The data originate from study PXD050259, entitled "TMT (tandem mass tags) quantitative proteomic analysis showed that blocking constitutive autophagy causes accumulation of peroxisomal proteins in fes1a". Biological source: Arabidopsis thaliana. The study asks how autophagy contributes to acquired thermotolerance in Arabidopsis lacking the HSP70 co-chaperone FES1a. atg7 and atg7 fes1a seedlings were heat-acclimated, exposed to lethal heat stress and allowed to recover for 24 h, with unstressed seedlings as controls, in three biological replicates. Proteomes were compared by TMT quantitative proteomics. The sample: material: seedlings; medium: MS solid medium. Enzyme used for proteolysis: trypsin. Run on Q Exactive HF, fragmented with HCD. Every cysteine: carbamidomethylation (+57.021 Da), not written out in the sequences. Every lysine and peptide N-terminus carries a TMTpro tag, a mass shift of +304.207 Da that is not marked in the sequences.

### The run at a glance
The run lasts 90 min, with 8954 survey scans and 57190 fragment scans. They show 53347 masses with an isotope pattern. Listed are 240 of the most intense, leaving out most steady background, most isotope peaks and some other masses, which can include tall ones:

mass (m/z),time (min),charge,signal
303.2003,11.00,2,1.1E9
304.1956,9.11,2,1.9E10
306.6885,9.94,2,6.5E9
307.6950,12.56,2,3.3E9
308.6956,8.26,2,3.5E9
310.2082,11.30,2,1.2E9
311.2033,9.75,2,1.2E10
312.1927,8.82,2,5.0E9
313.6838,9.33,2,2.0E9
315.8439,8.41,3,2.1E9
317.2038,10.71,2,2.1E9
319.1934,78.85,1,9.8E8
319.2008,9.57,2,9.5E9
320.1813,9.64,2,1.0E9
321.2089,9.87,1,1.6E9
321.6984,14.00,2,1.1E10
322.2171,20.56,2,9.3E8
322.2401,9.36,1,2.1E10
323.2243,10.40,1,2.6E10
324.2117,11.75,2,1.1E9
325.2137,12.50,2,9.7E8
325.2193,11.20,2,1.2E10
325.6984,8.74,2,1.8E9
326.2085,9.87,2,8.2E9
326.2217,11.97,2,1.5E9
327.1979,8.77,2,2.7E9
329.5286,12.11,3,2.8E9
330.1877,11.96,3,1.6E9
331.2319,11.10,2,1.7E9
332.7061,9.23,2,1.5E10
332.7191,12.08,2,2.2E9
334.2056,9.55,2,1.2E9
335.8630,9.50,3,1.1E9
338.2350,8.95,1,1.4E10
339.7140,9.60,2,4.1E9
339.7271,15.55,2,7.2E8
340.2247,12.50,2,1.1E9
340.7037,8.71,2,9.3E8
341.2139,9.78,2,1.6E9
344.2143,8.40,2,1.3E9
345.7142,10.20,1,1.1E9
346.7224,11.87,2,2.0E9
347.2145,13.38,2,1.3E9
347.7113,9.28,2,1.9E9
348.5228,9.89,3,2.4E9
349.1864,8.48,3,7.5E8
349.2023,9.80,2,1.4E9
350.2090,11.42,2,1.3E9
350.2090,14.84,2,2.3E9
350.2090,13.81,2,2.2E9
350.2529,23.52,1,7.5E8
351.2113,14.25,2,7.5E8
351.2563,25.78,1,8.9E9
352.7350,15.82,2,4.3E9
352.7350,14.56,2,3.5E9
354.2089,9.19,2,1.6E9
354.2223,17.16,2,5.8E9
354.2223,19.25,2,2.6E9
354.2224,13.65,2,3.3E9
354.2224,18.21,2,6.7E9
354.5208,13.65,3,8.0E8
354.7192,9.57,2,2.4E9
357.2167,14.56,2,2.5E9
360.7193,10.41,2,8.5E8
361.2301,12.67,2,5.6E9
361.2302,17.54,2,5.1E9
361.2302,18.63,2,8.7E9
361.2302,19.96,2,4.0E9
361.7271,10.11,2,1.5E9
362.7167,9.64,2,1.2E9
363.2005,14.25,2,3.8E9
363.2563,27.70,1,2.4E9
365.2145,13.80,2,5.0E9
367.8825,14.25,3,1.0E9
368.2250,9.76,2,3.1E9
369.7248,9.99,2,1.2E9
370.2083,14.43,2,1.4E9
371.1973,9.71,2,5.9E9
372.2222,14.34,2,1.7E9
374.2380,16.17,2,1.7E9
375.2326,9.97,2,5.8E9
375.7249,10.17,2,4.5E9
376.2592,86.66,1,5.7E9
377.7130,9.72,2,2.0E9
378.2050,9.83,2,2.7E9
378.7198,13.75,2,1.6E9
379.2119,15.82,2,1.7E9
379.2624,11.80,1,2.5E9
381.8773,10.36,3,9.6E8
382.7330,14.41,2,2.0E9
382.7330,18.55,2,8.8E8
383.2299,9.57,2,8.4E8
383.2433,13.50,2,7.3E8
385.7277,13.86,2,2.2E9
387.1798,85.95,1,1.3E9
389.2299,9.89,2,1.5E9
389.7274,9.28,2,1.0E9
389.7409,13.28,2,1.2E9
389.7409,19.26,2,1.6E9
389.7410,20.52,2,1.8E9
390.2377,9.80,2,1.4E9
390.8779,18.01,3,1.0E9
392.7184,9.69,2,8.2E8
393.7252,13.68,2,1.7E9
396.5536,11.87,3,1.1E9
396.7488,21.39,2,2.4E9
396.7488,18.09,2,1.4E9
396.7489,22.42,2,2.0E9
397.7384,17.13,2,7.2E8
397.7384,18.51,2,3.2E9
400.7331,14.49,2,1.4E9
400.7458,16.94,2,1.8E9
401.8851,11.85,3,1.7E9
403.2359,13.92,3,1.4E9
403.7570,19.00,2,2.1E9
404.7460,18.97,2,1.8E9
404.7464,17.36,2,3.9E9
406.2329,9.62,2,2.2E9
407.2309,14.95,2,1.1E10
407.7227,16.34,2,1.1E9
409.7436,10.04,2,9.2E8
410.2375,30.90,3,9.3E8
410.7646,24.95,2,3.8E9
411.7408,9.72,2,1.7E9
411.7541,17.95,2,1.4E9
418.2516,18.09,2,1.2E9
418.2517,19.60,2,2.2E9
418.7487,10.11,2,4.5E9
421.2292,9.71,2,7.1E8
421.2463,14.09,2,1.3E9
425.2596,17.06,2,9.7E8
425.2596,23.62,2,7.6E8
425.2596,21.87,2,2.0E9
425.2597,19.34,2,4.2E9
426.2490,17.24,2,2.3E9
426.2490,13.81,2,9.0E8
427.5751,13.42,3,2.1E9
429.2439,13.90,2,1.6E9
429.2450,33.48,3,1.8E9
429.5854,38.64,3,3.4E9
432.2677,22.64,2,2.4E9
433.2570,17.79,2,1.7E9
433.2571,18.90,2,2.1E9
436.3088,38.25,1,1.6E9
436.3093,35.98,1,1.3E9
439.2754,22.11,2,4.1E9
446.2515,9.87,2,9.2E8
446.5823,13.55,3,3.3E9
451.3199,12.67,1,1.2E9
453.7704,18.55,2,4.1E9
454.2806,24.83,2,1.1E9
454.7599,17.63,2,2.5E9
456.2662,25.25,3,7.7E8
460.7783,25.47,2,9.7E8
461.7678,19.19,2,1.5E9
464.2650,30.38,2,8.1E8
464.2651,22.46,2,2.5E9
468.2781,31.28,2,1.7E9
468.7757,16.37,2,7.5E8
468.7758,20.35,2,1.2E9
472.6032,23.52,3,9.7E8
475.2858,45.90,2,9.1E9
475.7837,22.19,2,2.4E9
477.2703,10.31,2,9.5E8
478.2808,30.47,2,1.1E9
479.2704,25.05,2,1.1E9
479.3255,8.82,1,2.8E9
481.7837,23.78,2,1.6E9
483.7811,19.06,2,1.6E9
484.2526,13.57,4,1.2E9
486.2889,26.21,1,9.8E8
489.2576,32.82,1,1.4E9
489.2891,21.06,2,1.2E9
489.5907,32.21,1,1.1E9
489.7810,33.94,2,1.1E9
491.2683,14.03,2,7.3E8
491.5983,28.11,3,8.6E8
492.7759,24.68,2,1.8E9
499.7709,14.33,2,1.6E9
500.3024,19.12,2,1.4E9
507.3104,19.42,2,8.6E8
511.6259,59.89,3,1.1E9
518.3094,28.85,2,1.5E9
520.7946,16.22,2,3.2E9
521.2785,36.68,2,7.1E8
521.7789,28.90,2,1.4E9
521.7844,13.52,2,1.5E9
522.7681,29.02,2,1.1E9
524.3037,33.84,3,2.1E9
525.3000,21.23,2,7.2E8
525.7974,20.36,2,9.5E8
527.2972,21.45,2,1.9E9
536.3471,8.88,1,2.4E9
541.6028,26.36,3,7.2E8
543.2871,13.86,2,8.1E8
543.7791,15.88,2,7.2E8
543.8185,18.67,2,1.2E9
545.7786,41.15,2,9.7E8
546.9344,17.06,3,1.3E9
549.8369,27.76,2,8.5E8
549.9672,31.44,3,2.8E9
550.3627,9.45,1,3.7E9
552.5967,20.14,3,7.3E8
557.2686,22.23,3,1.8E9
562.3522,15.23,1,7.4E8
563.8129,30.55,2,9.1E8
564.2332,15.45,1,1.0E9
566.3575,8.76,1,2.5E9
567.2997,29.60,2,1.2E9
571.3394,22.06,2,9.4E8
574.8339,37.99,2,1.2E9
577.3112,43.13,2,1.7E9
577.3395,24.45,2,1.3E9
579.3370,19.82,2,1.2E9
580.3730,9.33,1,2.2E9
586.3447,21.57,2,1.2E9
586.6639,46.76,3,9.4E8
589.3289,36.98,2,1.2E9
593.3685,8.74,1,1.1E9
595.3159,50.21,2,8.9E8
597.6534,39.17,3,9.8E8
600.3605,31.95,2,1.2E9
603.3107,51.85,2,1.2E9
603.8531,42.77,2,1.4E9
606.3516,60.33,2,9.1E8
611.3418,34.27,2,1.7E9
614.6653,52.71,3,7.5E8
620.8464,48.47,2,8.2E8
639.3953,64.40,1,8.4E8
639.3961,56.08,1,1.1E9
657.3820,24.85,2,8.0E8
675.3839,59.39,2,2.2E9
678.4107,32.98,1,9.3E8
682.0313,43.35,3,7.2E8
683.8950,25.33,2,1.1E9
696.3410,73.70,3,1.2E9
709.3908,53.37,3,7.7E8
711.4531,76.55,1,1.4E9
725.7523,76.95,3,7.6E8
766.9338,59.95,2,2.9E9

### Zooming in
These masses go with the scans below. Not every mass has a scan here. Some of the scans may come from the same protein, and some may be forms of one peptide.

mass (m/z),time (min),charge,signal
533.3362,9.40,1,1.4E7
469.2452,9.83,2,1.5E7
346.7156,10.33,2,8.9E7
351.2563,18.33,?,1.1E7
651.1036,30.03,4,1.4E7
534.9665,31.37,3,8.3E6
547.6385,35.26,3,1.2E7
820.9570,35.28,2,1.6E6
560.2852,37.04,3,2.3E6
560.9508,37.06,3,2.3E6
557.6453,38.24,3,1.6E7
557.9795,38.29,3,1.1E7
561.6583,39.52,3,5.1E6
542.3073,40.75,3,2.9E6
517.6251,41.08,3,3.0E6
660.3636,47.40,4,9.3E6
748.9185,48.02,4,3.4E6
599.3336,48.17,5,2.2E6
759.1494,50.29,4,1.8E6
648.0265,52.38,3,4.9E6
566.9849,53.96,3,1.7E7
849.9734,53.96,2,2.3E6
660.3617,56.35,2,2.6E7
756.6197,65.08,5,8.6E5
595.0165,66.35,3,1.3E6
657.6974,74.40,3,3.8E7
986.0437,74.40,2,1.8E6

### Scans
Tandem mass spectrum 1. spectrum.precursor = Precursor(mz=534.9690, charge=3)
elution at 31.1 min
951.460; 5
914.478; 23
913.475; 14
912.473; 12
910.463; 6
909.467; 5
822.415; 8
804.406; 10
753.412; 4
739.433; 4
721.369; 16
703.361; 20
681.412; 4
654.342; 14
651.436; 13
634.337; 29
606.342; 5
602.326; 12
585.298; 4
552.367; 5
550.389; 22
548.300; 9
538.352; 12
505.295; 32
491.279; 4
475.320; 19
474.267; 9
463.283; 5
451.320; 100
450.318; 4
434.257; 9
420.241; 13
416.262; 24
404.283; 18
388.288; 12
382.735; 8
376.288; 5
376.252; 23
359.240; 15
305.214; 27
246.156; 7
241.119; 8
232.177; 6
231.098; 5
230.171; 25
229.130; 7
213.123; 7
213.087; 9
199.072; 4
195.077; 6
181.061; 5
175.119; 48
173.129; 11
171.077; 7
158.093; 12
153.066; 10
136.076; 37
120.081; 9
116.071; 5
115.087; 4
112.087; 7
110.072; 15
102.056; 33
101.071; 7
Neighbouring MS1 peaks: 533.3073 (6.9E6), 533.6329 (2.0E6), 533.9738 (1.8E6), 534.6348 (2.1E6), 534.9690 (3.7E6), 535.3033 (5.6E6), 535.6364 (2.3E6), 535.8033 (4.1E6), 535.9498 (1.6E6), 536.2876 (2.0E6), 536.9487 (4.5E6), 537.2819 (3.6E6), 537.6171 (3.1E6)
Rank 1: AEESTETVK isolated at M+1, near certain, 99%
Peak annotations:
451.32  y1
550.39  y2
651.44  y3
376.25  b1
505.30  b2
634.34  b3
721.37  b4
822.42  b5
951.46  b6
703.36  b4-H2O
804.41  b5-H2O
606.34  a3
102.06  immonium E
305.21  intact tag

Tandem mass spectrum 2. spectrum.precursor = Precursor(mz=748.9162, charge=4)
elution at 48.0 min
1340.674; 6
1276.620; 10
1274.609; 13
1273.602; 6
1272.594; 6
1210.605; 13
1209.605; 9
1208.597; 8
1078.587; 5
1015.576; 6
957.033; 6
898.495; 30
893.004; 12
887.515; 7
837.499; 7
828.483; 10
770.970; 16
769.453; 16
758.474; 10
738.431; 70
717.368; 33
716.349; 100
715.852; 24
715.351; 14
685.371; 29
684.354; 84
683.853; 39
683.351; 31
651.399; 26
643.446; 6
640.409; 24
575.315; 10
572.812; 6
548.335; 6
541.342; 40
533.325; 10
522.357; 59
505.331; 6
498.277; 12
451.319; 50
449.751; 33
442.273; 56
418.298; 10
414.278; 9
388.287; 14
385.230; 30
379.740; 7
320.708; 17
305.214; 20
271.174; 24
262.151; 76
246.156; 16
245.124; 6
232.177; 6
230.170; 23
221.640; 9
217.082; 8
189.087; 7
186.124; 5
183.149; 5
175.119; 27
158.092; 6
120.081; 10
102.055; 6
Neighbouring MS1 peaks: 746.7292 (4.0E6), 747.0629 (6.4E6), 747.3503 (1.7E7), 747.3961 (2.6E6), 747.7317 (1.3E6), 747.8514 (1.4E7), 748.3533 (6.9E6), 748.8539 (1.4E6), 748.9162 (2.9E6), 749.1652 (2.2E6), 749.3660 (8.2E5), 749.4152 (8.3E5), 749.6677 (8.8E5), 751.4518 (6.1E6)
Rank 1: HVVEEPLKDEQENVSEAK, near certain, 99%
Peak annotations:
451.32  y1
522.36  y2
651.40  y3
738.43  y4
837.50  y5
442.27  b1
221.64  b1(2+)
541.34  b2
271.17  b2(2+)
640.41  b3
320.71  b3(2+)
769.45  b4
385.23  b4(2+)
898.50  b5
449.75  b5(2+)
498.28  b6(2+)
770.97  b8(2+)
828.48  b9(2+)
893.00  b10(2+)
957.03  b11(2+)
505.33  y2-NH3
414.28  a1
189.09  int. SE-CO
217.08  int. SE
548.34  int. KD
643.45  int. PLK
758.47  int. PLKD
887.52  int. PLKDE
1015.58  int. PLKDEQ
102.06  immonium E
305.21  intact tag

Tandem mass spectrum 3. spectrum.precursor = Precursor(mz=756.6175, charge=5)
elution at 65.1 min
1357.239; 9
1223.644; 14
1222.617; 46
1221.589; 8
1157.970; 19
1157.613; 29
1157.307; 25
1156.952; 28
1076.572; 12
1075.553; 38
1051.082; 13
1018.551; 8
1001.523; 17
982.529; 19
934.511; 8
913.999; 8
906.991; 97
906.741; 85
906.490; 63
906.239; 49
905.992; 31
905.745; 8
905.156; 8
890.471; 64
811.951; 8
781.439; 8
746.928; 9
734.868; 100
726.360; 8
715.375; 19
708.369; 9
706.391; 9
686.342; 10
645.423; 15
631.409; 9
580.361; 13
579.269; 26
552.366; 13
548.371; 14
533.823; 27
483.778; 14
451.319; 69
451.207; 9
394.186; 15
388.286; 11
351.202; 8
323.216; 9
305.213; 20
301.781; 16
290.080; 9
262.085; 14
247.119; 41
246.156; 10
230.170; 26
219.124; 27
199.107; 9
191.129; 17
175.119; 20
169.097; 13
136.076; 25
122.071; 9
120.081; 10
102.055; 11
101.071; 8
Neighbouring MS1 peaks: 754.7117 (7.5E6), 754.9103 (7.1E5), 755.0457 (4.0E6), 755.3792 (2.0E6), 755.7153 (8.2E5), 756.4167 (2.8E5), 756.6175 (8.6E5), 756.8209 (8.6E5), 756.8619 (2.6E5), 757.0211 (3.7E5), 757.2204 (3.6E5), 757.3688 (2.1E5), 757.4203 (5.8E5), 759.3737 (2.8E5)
Rank 1: AEEKPTVESVVEEETKDREETK, very likely, 90%
Peak annotations:
451.32  y1
552.37  y2
483.78  y5(2+)
1001.52  y11(2+)
1357.24  y18(2+)
905.16  y18(3+)
533.82  b4(2+)
746.93  b8(2+)
1018.55  b13(2+)
1076.57  b20(3+)
781.44  b9-H2O(2+)
102.06  immonium E
305.21  intact tag

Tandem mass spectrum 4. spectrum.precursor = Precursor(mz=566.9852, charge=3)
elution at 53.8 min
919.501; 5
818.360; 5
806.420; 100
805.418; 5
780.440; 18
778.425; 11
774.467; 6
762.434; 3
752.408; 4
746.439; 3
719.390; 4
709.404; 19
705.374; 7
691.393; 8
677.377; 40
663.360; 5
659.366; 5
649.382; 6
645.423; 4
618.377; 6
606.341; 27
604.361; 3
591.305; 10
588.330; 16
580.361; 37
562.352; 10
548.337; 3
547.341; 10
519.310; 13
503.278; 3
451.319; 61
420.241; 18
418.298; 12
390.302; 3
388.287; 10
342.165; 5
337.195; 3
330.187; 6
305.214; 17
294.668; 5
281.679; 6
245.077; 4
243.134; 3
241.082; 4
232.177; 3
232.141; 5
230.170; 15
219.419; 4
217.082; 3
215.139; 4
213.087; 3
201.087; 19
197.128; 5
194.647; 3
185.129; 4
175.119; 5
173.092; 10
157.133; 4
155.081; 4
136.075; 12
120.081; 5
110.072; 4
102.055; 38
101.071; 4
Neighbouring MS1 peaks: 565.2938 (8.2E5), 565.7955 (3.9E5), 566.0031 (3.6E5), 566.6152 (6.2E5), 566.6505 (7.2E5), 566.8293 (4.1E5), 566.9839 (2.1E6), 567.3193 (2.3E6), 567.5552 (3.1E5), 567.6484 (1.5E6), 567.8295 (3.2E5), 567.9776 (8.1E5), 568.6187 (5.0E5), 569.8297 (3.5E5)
Rank 1: DVSAEIAEEK, near certain, 99%
Peak annotations:
451.32  y1
580.36  y2
709.40  y3
780.44  y4
420.24  b1
519.31  b2
606.34  b3
677.38  b4
806.42  b5
919.50  b6
562.35  y2-H2O
281.68  y2-H2O(2+)
691.39  y3-H2O
762.43  y4-H2O
503.28  y6-NH3(2+)
588.33  b3-H2O
659.37  b4-H2O
649.38  a4
778.43  a5
157.13  int. IA-CO
173.09  int. AE-CO
185.13  int. IA
201.09  int. AE
215.14  int. EI-CO
243.13  int. EI
102.06  immonium E
305.21  intact tag

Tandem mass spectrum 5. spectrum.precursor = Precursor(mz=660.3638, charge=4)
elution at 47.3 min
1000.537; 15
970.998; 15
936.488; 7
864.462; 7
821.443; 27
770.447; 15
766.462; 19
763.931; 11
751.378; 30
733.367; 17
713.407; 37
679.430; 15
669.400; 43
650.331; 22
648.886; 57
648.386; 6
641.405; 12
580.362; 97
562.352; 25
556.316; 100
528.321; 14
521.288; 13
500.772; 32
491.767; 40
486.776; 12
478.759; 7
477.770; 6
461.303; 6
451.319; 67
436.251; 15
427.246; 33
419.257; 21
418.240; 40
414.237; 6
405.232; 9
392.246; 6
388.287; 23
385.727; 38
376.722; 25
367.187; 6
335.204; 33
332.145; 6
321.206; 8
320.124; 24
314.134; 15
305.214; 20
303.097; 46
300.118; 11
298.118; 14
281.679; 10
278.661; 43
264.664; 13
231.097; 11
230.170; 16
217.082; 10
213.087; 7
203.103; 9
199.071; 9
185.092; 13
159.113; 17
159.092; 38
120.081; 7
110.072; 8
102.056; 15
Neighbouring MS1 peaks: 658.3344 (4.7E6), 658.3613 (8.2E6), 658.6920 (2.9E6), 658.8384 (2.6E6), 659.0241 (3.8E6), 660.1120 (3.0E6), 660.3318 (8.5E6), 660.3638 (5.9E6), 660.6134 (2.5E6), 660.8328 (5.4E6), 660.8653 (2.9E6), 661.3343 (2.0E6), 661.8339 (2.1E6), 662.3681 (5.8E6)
Rank 1: SEETLKETDTESVEK isolated at M+1, near certain, 99%
Peak annotations:
451.32  y1
580.36  y2
679.43  y3
766.46  y4
392.25  b1
521.29  b2
650.33  b3
751.38  b4
864.46  b5
648.89  b6(2+)
713.41  b7(2+)
763.93  b8(2+)
821.44  b9(2+)
936.49  b11(2+)
562.35  y2-H2O
281.68  y2-H2O(2+)
733.37  b4-H2O
971.00  b12-H2O(2+)
102.06  immonium E
305.21  intact tag

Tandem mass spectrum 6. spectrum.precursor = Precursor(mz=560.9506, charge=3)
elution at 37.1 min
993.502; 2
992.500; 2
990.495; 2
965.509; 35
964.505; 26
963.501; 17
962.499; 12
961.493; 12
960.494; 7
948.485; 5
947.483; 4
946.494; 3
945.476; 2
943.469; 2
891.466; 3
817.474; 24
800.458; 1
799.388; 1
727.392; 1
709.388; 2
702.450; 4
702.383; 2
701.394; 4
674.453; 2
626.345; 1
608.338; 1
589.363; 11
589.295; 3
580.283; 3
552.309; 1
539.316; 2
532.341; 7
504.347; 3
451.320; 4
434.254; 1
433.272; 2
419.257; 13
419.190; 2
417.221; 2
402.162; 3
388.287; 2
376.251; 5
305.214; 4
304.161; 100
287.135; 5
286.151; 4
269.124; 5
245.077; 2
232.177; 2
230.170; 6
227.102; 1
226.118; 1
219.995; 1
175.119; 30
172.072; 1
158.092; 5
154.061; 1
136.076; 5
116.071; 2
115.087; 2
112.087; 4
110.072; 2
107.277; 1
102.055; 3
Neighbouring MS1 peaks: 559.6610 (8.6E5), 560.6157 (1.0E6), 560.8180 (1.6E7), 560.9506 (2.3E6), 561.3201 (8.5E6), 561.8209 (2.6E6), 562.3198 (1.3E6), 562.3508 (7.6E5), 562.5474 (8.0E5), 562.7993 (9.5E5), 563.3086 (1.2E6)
Rank 1: AYSTAATEYGGQR isolated at M+2, very likely, 90%
Peak annotations:
175.12  y1
417.22  y4
580.28  y5
376.25  b1
539.32  b2
626.35  b3
727.39  b4
158.09  y1-NH3
286.15  y2-NH3
608.34  b3-H2O
709.39  b4-H2O
102.06  immonium E
112.09  immonium R-NH3
136.08  immonium Y
305.21  intact tag

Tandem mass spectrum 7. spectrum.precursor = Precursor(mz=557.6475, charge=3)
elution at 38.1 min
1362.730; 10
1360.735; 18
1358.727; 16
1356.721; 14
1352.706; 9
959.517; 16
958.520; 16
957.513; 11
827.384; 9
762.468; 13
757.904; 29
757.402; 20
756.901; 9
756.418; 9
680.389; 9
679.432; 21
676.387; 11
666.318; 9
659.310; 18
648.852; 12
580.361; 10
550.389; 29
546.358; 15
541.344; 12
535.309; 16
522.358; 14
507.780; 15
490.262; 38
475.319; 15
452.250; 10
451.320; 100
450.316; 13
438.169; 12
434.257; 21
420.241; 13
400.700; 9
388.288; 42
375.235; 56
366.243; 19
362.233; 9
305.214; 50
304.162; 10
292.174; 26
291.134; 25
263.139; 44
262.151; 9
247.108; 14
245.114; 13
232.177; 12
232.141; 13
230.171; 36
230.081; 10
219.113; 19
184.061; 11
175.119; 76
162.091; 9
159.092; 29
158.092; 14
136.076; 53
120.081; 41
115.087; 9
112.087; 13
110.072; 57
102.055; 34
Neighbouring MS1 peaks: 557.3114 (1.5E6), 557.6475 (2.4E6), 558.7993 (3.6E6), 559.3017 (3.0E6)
Rank 1: DDKVDDLSR, near certain, 99%
Peak annotations:
175.12  y1
262.15  y2
375.24  y3
490.26  y4
420.24  b1
648.85  b6(2+)
158.09  y1-NH3
112.09  immonium R-NH3
305.21  intact tag

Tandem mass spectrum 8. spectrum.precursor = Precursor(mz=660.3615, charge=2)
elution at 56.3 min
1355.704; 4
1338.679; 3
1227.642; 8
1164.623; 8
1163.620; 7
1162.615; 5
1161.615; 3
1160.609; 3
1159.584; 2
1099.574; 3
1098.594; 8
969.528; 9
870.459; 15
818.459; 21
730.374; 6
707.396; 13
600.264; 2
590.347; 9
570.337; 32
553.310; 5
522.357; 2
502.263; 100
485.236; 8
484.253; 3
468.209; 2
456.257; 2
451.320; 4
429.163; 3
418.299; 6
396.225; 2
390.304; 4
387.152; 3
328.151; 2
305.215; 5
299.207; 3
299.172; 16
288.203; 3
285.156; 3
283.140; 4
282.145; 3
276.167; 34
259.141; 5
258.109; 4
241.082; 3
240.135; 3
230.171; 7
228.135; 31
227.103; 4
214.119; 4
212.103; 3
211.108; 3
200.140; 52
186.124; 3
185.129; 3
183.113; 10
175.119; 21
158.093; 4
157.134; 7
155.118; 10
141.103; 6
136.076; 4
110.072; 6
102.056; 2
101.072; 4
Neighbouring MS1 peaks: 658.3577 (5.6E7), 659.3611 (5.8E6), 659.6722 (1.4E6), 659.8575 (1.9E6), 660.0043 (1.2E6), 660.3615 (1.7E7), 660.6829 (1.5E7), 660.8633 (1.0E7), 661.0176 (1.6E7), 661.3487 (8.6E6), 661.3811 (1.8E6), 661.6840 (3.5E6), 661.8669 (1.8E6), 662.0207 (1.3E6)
Rank 1: LGDLDPETR, near certain, 99%
Peak annotations:
175.12  y1
276.17  y2
502.26  y4
730.37  y6
418.30  b1
590.35  b3
818.46  b5
158.09  y1-NH3
259.14  y2-NH3
484.25  y4-H2O
485.24  y4-NH3
600.26  y5-NH3
390.30  a1
328.15  int. PET
102.06  immonium E
305.22  intact tag

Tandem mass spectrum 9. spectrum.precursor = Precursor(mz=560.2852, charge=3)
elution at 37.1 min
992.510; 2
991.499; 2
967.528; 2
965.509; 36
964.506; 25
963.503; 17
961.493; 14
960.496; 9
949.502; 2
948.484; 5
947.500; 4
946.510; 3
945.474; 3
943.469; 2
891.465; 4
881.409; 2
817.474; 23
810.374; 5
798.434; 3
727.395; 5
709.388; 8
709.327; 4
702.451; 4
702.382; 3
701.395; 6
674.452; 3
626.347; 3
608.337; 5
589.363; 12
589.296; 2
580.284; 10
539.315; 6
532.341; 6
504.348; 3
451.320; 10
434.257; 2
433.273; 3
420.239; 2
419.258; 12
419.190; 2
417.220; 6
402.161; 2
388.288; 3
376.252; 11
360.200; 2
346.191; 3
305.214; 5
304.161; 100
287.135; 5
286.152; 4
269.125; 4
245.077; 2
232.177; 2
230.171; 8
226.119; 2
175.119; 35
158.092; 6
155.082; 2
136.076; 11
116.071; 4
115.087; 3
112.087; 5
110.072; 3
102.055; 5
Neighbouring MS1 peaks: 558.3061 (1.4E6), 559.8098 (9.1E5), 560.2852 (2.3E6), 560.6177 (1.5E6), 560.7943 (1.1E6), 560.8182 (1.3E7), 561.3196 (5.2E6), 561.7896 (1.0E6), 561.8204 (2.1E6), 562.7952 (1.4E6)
Rank 1: AYSTAATEYGGQR, near certain, 99%
Peak annotations:
175.12  y1
360.20  y3
417.22  y4
580.28  y5
709.33  y6
810.37  y7
881.41  y8
376.25  b1
539.32  b2
626.35  b3
727.40  b4
798.43  b5
158.09  y1-NH3
286.15  y2-NH3
608.34  b3-H2O
709.39  b4-H2O
102.06  immonium E
112.09  immonium R-NH3
136.08  immonium Y
305.21  intact tag
Likely interfering peptide: NIGIDER, 2+, precursor 560.82. Ions: y2 304.16, y3 419.19, b2 532.34, y5 589.30, b3 589.36, y6 702.38, b4 702.45, b5 817.47

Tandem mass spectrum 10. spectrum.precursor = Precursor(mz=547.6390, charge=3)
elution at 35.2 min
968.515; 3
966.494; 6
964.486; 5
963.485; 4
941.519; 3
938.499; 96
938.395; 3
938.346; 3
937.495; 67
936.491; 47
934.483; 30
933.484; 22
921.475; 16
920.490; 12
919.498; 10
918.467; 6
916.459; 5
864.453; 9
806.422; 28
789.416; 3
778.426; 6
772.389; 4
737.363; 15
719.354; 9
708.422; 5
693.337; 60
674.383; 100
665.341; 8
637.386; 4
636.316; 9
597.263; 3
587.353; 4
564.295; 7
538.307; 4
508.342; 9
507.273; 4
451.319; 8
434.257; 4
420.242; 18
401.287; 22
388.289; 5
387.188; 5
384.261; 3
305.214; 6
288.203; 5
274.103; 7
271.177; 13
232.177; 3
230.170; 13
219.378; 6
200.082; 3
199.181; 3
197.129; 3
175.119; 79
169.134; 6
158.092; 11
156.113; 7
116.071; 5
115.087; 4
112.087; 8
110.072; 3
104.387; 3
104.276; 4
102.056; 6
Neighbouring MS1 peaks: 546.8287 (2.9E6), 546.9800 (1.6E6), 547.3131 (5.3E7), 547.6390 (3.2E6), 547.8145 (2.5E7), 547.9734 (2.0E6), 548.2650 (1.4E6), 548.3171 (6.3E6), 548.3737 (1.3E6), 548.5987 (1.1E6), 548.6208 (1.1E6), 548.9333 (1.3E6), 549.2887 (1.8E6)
Rank 1: DTDTPVAEGK, very likely, 90%
Peak annotations:
451.32  y1
508.34  y2
637.39  y3
708.42  y4
420.24  b1
636.32  b3
737.36  b4
933.48  b6
719.35  b4-H2O
102.06  immonium E
305.21  intact tag

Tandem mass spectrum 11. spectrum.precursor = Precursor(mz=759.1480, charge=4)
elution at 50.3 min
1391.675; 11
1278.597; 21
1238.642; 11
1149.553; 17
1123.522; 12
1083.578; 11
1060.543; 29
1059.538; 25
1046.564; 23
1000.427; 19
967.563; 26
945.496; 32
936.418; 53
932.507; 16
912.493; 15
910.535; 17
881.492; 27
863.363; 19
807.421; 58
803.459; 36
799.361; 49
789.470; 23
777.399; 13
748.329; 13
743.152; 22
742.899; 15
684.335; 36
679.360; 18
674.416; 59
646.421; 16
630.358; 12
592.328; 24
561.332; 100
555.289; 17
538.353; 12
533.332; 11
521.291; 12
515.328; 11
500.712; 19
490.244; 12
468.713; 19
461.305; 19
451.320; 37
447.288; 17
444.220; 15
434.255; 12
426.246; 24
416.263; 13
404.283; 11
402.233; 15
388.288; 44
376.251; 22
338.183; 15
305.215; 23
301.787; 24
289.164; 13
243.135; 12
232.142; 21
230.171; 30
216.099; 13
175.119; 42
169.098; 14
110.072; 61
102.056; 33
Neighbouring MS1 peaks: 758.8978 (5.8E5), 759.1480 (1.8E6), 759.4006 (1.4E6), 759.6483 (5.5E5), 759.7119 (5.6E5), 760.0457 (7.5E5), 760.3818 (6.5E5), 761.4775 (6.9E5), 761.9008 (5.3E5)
Rank 1: AANLEENVKIENVHDEEAPM[+15.9949]R isolated at M+1, near certain, 98%
Peak annotations:
175.12  y1
490.24  y4
748.33  y6
863.36  y7
1000.43  y8
500.71  y8(2+)
376.25  b1
447.29  b2
561.33  b3
674.42  b4
803.46  b5
932.51  b6
1046.56  b7
789.47  b9(2+)
910.54  b11(2+)
967.56  b12(2+)
426.25  y4-CH4SO
555.29  y5-CH4SO
684.34  y6-CH4SO
799.36  y7-CH4SO
936.42  y8-CH4SO
468.71  y8-CH4SO(2+)
533.33  a3
646.42  a4
742.90  p-CH4SO(4+)
102.06  immonium E
110.07  immonium H
305.22  intact tag
743.15  p-CH4SO(4+)+i

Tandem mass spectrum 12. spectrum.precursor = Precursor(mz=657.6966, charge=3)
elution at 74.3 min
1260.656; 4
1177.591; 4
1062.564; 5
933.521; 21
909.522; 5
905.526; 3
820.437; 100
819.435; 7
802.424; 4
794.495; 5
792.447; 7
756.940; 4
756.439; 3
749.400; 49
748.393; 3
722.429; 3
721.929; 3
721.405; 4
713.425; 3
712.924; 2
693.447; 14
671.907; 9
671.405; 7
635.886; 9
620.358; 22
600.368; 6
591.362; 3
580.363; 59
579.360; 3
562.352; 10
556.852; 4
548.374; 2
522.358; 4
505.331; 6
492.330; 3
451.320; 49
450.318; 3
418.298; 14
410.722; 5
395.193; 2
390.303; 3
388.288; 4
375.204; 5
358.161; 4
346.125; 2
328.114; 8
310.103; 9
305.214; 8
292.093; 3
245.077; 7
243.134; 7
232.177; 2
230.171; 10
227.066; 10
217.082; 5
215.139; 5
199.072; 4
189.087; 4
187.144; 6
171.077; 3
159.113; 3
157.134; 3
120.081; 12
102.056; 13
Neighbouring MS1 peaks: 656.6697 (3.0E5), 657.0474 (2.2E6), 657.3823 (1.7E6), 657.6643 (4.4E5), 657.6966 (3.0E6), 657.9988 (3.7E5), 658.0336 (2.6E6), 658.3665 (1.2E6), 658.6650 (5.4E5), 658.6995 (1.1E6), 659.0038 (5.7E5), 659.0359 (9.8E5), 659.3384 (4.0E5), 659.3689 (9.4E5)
Rank 1: LSDEAIEDTLEK, near certain, 99%
Peak annotations:
451.32  y1
580.36  y2
693.45  y3
794.50  y4
909.52  y5
418.30  b1
505.33  b2
620.36  b3
749.40  b4
820.44  b5
933.52  b6
1062.56  b7
1177.59  b8
562.35  y2-H2O
802.42  b5-H2O
390.30  a1
721.41  a4
792.45  a5
905.53  a6
187.14  int. TL-CO
189.09  int. DT-CO
199.07  int. DT-H2O
215.14  int. TL
217.08  int. DT
227.07  int. DE-H2O
243.13  int. IE
245.08  int. DE
328.11  int. EDT-H2O
346.13  int. EDT
358.16  int. IED
102.06  immonium E
305.21  intact tag

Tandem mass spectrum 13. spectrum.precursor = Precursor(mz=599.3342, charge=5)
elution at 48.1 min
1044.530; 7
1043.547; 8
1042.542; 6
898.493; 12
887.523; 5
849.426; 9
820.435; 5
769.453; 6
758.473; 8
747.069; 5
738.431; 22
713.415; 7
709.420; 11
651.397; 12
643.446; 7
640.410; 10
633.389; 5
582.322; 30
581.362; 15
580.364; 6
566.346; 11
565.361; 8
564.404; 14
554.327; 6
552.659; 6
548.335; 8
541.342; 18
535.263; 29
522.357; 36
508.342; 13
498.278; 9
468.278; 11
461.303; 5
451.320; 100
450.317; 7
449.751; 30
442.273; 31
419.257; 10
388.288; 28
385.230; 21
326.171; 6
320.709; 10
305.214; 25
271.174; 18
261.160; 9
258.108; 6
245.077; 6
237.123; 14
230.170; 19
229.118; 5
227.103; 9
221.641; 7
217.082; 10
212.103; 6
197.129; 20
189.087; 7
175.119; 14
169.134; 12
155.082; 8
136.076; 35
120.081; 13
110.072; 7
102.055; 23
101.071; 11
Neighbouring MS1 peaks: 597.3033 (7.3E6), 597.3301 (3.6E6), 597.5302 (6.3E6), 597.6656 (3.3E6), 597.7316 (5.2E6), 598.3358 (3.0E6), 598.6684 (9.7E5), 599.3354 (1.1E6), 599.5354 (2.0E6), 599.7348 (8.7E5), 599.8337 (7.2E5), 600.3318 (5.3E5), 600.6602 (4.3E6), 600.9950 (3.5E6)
Same neutral mass as scan 2, at another charge and at about the same time. Shared peaks include scan 2's b4(2+), b5, b5(2+), b6(2+), y1, y2, y3 and y4.
Rank 1: HVVEEPLKDEQENVSEAK, near certain, 99%
Peak annotations:
451.32  y1
522.36  y2
651.40  y3
738.43  y4
419.26  y5(2+)
442.27  b1
221.64  b1(2+)
541.34  b2
271.17  b2(2+)
640.41  b3
320.71  b3(2+)
769.45  b4
385.23  b4(2+)
898.49  b5
449.75  b5(2+)
498.28  b6(2+)
552.66  b9(3+)
633.39  y3-H2O
189.09  int. SE-CO
217.08  int. SE
227.10  int. EP
229.12  int. VE
245.08  int. DE
258.11  int. EQ
548.34  int. KD
643.45  int. PLK
758.47  int. PLKD
101.07  immonium Q
102.06  immonium E
110.07  immonium H
305.21  intact tag

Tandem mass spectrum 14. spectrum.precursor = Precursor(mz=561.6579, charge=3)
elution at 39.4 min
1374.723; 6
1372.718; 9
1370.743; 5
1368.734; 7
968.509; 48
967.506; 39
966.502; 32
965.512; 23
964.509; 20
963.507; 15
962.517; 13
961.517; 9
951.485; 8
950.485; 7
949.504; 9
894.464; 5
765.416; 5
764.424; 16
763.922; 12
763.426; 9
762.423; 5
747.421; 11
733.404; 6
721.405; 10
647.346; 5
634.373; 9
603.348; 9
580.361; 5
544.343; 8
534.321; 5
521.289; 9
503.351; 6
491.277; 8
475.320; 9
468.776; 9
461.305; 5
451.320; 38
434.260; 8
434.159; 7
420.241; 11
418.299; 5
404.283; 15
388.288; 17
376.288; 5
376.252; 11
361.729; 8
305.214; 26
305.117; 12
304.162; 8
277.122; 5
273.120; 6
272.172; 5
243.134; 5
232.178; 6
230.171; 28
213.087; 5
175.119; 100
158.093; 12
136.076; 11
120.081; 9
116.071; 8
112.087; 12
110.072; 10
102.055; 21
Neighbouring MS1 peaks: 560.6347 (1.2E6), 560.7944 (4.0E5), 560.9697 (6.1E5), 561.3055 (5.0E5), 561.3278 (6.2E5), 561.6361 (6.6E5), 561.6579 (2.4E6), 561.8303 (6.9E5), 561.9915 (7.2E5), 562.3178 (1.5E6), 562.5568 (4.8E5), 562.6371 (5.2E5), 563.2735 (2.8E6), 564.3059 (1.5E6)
Rank 1: VVEDVDKDR, near certain, 98%
Peak annotations:
175.12  y1
361.73  y3(2+)
468.78  y5(2+)
404.28  b1
503.35  b2
747.42  b4
961.52  b6
158.09  y1-NH3
273.12  y2-NH3
376.29  a1
102.06  immonium E
112.09  immonium R-NH3
305.21  intact tag

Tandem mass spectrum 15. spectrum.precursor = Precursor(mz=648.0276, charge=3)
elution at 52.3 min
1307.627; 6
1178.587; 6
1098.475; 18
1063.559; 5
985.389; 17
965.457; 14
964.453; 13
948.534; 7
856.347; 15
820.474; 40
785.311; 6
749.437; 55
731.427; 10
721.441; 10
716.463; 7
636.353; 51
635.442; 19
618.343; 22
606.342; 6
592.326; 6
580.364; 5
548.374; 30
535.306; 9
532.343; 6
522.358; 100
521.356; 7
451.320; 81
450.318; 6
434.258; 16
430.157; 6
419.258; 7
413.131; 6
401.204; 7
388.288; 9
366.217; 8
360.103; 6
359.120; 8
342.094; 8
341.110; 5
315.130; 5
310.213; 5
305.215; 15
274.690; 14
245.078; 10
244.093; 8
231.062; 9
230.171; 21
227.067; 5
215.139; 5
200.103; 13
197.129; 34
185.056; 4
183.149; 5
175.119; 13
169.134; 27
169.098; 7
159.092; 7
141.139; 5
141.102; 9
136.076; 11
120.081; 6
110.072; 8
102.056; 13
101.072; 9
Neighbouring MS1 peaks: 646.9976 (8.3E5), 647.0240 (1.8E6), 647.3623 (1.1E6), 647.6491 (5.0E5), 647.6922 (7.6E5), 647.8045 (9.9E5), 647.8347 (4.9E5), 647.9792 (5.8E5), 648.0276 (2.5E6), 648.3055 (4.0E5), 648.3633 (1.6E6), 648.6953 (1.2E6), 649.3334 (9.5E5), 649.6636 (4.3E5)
Rank 1: ETTLAQDDEIAK, near certain, 99%
Peak annotations:
451.32  y1
522.36  y2
635.44  y3
434.26  b1
535.31  b2
636.35  b3
749.44  b4
820.47  b5
948.53  b6
1063.56  b7
1178.59  b8
1307.63  b9
618.34  b3-H2O
731.43  b4-H2O
721.44  a4
197.13  int. TL-H2O
200.10  int. AQ
215.14  int. TL
227.07  int. DE-H2O
231.06  int. DD
244.09  int. QD
245.08  int. DE
315.13  int. AQD
342.09  int. DDE-H2O
359.12  int. QDD
360.10  int. DDE
430.16  int. AQDD
101.07  immonium Q
102.06  immonium E
305.22  intact tag

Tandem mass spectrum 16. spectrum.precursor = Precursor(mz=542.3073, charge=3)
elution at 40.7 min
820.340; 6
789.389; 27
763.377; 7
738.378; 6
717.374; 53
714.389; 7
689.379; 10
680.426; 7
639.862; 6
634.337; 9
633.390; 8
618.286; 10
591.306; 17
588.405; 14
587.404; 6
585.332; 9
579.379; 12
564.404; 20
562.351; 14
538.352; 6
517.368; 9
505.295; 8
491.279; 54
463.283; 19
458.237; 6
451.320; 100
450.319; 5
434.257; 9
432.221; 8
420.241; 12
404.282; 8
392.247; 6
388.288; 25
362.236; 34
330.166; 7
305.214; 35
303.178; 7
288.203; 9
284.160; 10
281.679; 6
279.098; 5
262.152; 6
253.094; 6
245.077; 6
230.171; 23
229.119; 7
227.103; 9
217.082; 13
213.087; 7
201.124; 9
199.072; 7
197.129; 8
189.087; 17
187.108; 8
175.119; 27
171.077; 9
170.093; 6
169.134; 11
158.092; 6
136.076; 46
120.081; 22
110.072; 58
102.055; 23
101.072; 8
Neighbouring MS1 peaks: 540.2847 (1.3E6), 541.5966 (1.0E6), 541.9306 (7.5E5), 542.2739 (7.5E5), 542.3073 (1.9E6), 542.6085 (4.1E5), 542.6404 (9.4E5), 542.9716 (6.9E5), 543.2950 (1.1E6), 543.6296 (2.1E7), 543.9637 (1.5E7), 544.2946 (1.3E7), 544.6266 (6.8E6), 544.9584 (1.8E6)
Rank 1: GEPEIDTQK, near certain, 99%
Peak annotations:
451.32  y1
579.38  y2
680.43  y3
362.24  b1
491.28  b2
717.37  b4
562.35  y2-NH3
281.68  y2-NH3(2+)
463.28  a2
689.38  a4
330.17  int. IDT
101.07  immonium Q
102.06  immonium E
305.21  intact tag

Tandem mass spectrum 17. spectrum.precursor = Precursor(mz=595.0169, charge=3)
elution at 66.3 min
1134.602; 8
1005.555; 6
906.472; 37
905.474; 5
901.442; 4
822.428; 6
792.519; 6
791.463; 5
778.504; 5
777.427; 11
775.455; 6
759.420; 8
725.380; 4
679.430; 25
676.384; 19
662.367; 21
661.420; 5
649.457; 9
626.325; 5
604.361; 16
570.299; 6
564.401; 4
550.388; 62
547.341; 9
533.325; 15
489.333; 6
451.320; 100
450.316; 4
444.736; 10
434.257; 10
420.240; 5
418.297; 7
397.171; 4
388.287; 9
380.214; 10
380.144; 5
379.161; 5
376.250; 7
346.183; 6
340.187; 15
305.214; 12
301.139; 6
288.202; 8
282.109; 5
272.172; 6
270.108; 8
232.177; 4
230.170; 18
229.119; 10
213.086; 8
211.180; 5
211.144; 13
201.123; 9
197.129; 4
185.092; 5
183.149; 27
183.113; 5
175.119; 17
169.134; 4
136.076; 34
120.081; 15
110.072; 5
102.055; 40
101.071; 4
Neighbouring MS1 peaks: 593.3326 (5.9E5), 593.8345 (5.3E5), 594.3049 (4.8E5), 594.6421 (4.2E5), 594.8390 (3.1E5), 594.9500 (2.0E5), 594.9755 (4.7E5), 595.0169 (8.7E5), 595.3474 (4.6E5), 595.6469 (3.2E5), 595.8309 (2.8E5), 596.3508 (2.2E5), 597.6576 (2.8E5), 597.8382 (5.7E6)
Rank 1: ELETEVEVVK, near certain, 99%
Peak annotations:
451.32  y1
550.39  y2
649.46  y3
778.50  y4
434.26  b1
547.34  b2
676.38  b3
777.43  b4
906.47  b5
759.42  b4-H2O
102.06  immonium E
305.21  intact tag

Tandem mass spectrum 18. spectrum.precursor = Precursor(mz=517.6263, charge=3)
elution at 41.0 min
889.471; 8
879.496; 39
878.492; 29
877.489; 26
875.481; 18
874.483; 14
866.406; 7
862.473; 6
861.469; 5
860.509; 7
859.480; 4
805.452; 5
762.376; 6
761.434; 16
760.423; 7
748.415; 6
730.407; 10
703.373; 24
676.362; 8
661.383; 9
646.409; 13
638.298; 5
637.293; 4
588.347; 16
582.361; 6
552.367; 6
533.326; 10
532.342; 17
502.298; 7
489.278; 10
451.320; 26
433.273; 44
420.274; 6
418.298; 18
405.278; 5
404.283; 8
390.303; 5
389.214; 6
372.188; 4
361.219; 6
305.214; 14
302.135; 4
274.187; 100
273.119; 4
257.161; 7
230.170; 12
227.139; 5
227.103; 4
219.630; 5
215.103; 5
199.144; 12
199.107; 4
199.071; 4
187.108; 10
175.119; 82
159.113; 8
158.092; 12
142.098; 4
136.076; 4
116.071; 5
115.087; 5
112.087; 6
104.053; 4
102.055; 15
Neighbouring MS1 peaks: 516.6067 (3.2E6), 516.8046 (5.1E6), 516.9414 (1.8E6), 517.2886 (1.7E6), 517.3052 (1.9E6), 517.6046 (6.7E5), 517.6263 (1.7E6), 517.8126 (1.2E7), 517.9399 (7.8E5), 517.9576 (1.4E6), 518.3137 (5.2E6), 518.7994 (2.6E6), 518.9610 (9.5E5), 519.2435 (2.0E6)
Rank 1: QVESVDVQSVR isolated at M+1, very likely, 90%
Peak annotations:
175.12  y1
274.19  y2
361.22  y3
489.28  y4
588.35  y5
703.37  y6
889.47  y8
433.27  b1
532.34  b2
661.38  b3
748.42  b4
158.09  y1-NH3
257.16  y2-NH3
730.41  b4-H2O
405.28  a1
159.11  int. SV-CO
187.11  int. SV
215.10  int. VD
302.14  int. SVD
102.06  immonium E
112.09  immonium R-NH3
305.21  intact tag

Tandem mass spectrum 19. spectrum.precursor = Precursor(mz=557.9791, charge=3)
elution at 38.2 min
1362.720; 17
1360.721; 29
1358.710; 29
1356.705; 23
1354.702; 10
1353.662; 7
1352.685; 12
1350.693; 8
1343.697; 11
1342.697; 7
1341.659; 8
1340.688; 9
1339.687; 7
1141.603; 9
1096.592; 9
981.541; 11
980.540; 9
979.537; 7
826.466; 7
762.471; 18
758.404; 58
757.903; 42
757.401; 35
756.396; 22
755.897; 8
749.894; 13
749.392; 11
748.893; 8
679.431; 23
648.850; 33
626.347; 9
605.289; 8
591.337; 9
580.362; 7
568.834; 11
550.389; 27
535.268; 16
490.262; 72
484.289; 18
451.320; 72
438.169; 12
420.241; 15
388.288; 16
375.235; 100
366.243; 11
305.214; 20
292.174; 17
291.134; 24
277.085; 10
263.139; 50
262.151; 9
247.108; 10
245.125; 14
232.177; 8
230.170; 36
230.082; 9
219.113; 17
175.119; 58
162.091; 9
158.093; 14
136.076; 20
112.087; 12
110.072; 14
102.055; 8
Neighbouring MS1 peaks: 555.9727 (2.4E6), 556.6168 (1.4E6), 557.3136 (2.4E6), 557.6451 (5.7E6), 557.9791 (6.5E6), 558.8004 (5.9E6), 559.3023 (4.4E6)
Rank 1: DDKVDDLSR isolated at M+1, near certain, 99%
Peak annotations:
175.12  y1
262.15  y2
375.24  y3
490.26  y4
605.29  y5
568.83  y7(2+)
626.35  y8(2+)
420.24  b1
535.27  b2
484.29  b3(2+)
591.34  b5(2+)
648.85  b6(2+)
158.09  y1-NH3
245.13  y2-NH3
112.09  immonium R-NH3
305.21  intact tag

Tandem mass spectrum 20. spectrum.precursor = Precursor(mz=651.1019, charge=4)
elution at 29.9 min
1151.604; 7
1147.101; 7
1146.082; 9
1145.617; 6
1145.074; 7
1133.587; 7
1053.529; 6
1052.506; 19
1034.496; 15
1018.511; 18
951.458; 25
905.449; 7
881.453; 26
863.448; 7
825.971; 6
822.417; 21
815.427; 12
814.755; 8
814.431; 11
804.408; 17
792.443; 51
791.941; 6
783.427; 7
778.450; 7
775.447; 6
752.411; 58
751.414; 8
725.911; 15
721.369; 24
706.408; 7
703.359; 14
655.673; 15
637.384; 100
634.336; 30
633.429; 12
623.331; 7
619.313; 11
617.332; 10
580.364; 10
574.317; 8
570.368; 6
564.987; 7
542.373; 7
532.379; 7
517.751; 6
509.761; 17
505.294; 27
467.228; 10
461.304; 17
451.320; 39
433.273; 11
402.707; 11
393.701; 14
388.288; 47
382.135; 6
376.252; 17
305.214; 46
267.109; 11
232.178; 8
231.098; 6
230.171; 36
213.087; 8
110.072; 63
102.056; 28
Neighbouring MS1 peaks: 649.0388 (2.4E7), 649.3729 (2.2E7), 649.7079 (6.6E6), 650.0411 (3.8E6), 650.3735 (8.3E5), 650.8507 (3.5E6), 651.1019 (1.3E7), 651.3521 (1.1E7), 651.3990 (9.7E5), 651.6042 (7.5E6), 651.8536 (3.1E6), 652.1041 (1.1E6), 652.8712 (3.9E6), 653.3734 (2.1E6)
Rank 1: AEESTETVKHEN[+0.9840]GEK, near certain, 99%
Peak annotations:
451.32  y1
580.36  y2
637.38  y3
752.41  y4
881.45  y5
1018.51  y6
509.76  y6(2+)
725.91  y7(2+)
775.45  y8(2+)
825.97  y9(2+)
376.25  b1
505.29  b2
634.34  b3
721.37  b4
822.42  b5
951.46  b6
1052.51  b7
792.44  b9(2+)
574.32  b10(3+)
617.33  b11(3+)
655.67  b12(3+)
863.45  y5-H2O
703.36  b4-H2O
804.41  b5-H2O
1034.50  b7-H2O
213.09  int. TE-H2O
231.10  int. TE
267.11  int. HE
382.14  int. HEN[+0.9840]
532.38  int. VK
542.37  int. KH-CO
570.37  int. KH
633.43  int. TVK
102.06  immonium E
110.07  immonium H
305.21  intact tag

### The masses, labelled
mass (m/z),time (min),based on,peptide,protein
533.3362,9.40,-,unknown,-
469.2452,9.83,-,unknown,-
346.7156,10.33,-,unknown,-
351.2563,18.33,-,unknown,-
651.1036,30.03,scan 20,AEESTETVKHEN[+0.9840]GEK,Neurofilament protein-like protein (F4J9K9)
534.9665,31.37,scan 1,AEESTETVK isolated at M+1,Neurofilament protein-like protein (F4J9K9)
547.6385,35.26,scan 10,DTDTPVAEGK,Neurofilament protein-like protein (F4J9K9)
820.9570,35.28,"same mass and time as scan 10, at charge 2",DTDTPVAEGK,Neurofilament protein-like protein (F4J9K9)
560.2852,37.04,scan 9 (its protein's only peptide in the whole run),AYSTAATEYGGQR,hypothetical protein (A0A178USL7) (rests on one peptide)
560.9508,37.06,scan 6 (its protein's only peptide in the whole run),AYSTAATEYGGQR isolated at M+2,hypothetical protein (A0A178USL7) (rests on one peptide)
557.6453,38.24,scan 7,DDKVDDLSR,Cullin-1 (A0A7G2EVP4)
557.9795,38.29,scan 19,DDKVDDLSR isolated at M+1,Cullin-1 (A0A7G2EVP4)
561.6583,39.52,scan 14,VVEDVDKDR,Cullin-1 (A0A7G2EVP4) (or a close relative)
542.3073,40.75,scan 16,GEPEIDTQK,BOB1 (or a close relative)
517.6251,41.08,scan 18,QVESVDVQSVR isolated at M+1,Neurofilament protein-like protein (F4J9K9)
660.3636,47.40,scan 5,SEETLKETDTESVEK isolated at M+1,Neurofilament protein-like protein (F4J9K9)
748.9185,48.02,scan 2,HVVEEPLKDEQENVSEAK,Neurofilament protein-like protein (F4J9K9)
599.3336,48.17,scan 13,HVVEEPLKDEQENVSEAK,Neurofilament protein-like protein (F4J9K9)
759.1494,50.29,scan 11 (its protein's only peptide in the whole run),AANLEENVKIENVHDEEAPM[+15.9949]R isolated at M+1,At1g14650 (rests on one peptide)
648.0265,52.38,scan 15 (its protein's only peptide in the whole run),ETTLAQDDEIAK,At1g14650 (rests on one peptide)
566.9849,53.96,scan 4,DVSAEIAEEK,Neurofilament protein-like protein (F4J9K9)
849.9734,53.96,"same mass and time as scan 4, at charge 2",DVSAEIAEEK,Neurofilament protein-like protein (F4J9K9)
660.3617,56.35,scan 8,LGDLDPETR,BOB1 (or a close relative)
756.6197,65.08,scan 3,AEEKPTVESVVEEETKDREETK,Neurofilament protein-like protein (F4J9K9)
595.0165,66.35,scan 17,ELETEVEVVK,Neurofilament protein-like protein (F4J9K9)
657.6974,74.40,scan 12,LSDEAIEDTLEK,Cullin-1 (A0A7G2EVP4)
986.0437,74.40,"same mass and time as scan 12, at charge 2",LSDEAIEDTLEK,Cullin-1 (A0A7G2EVP4)

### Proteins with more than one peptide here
- Scans 1, 2, 3, 4, 5, 10, 13, 17, 18 and 20: 9 peptides of Neurofilament protein-like protein (At3g05900, F4J9K9). These scans cover residues 84-98, 179-200, 212-232, 260-269, 528-545 and 561-585 of its 673 residues.
- Scans 7, 12, 14 and 19: 3 peptides of Cullin-1 (AT9943_LOCUS14653, A0A7G2EVP4). These scans cover residues 277-285, 404-415 and 661-669 of its 1007 residues. 1 of the peptides could also come from a close relative.
- Scans 8 and 16: 2 peptides of Protein BOBBER 1 (BOB1, Q9LV09). These scans cover residues 233-241 and 249-257 of its 304 residues. Each could also come from a close relative.
- Scans 11 and 15: 2 peptides of Probable splicing factor 3A subunit 1 (At1g14650, Q8RXF1). These scans cover residues 370-390 and 452-463 of its 785 residues.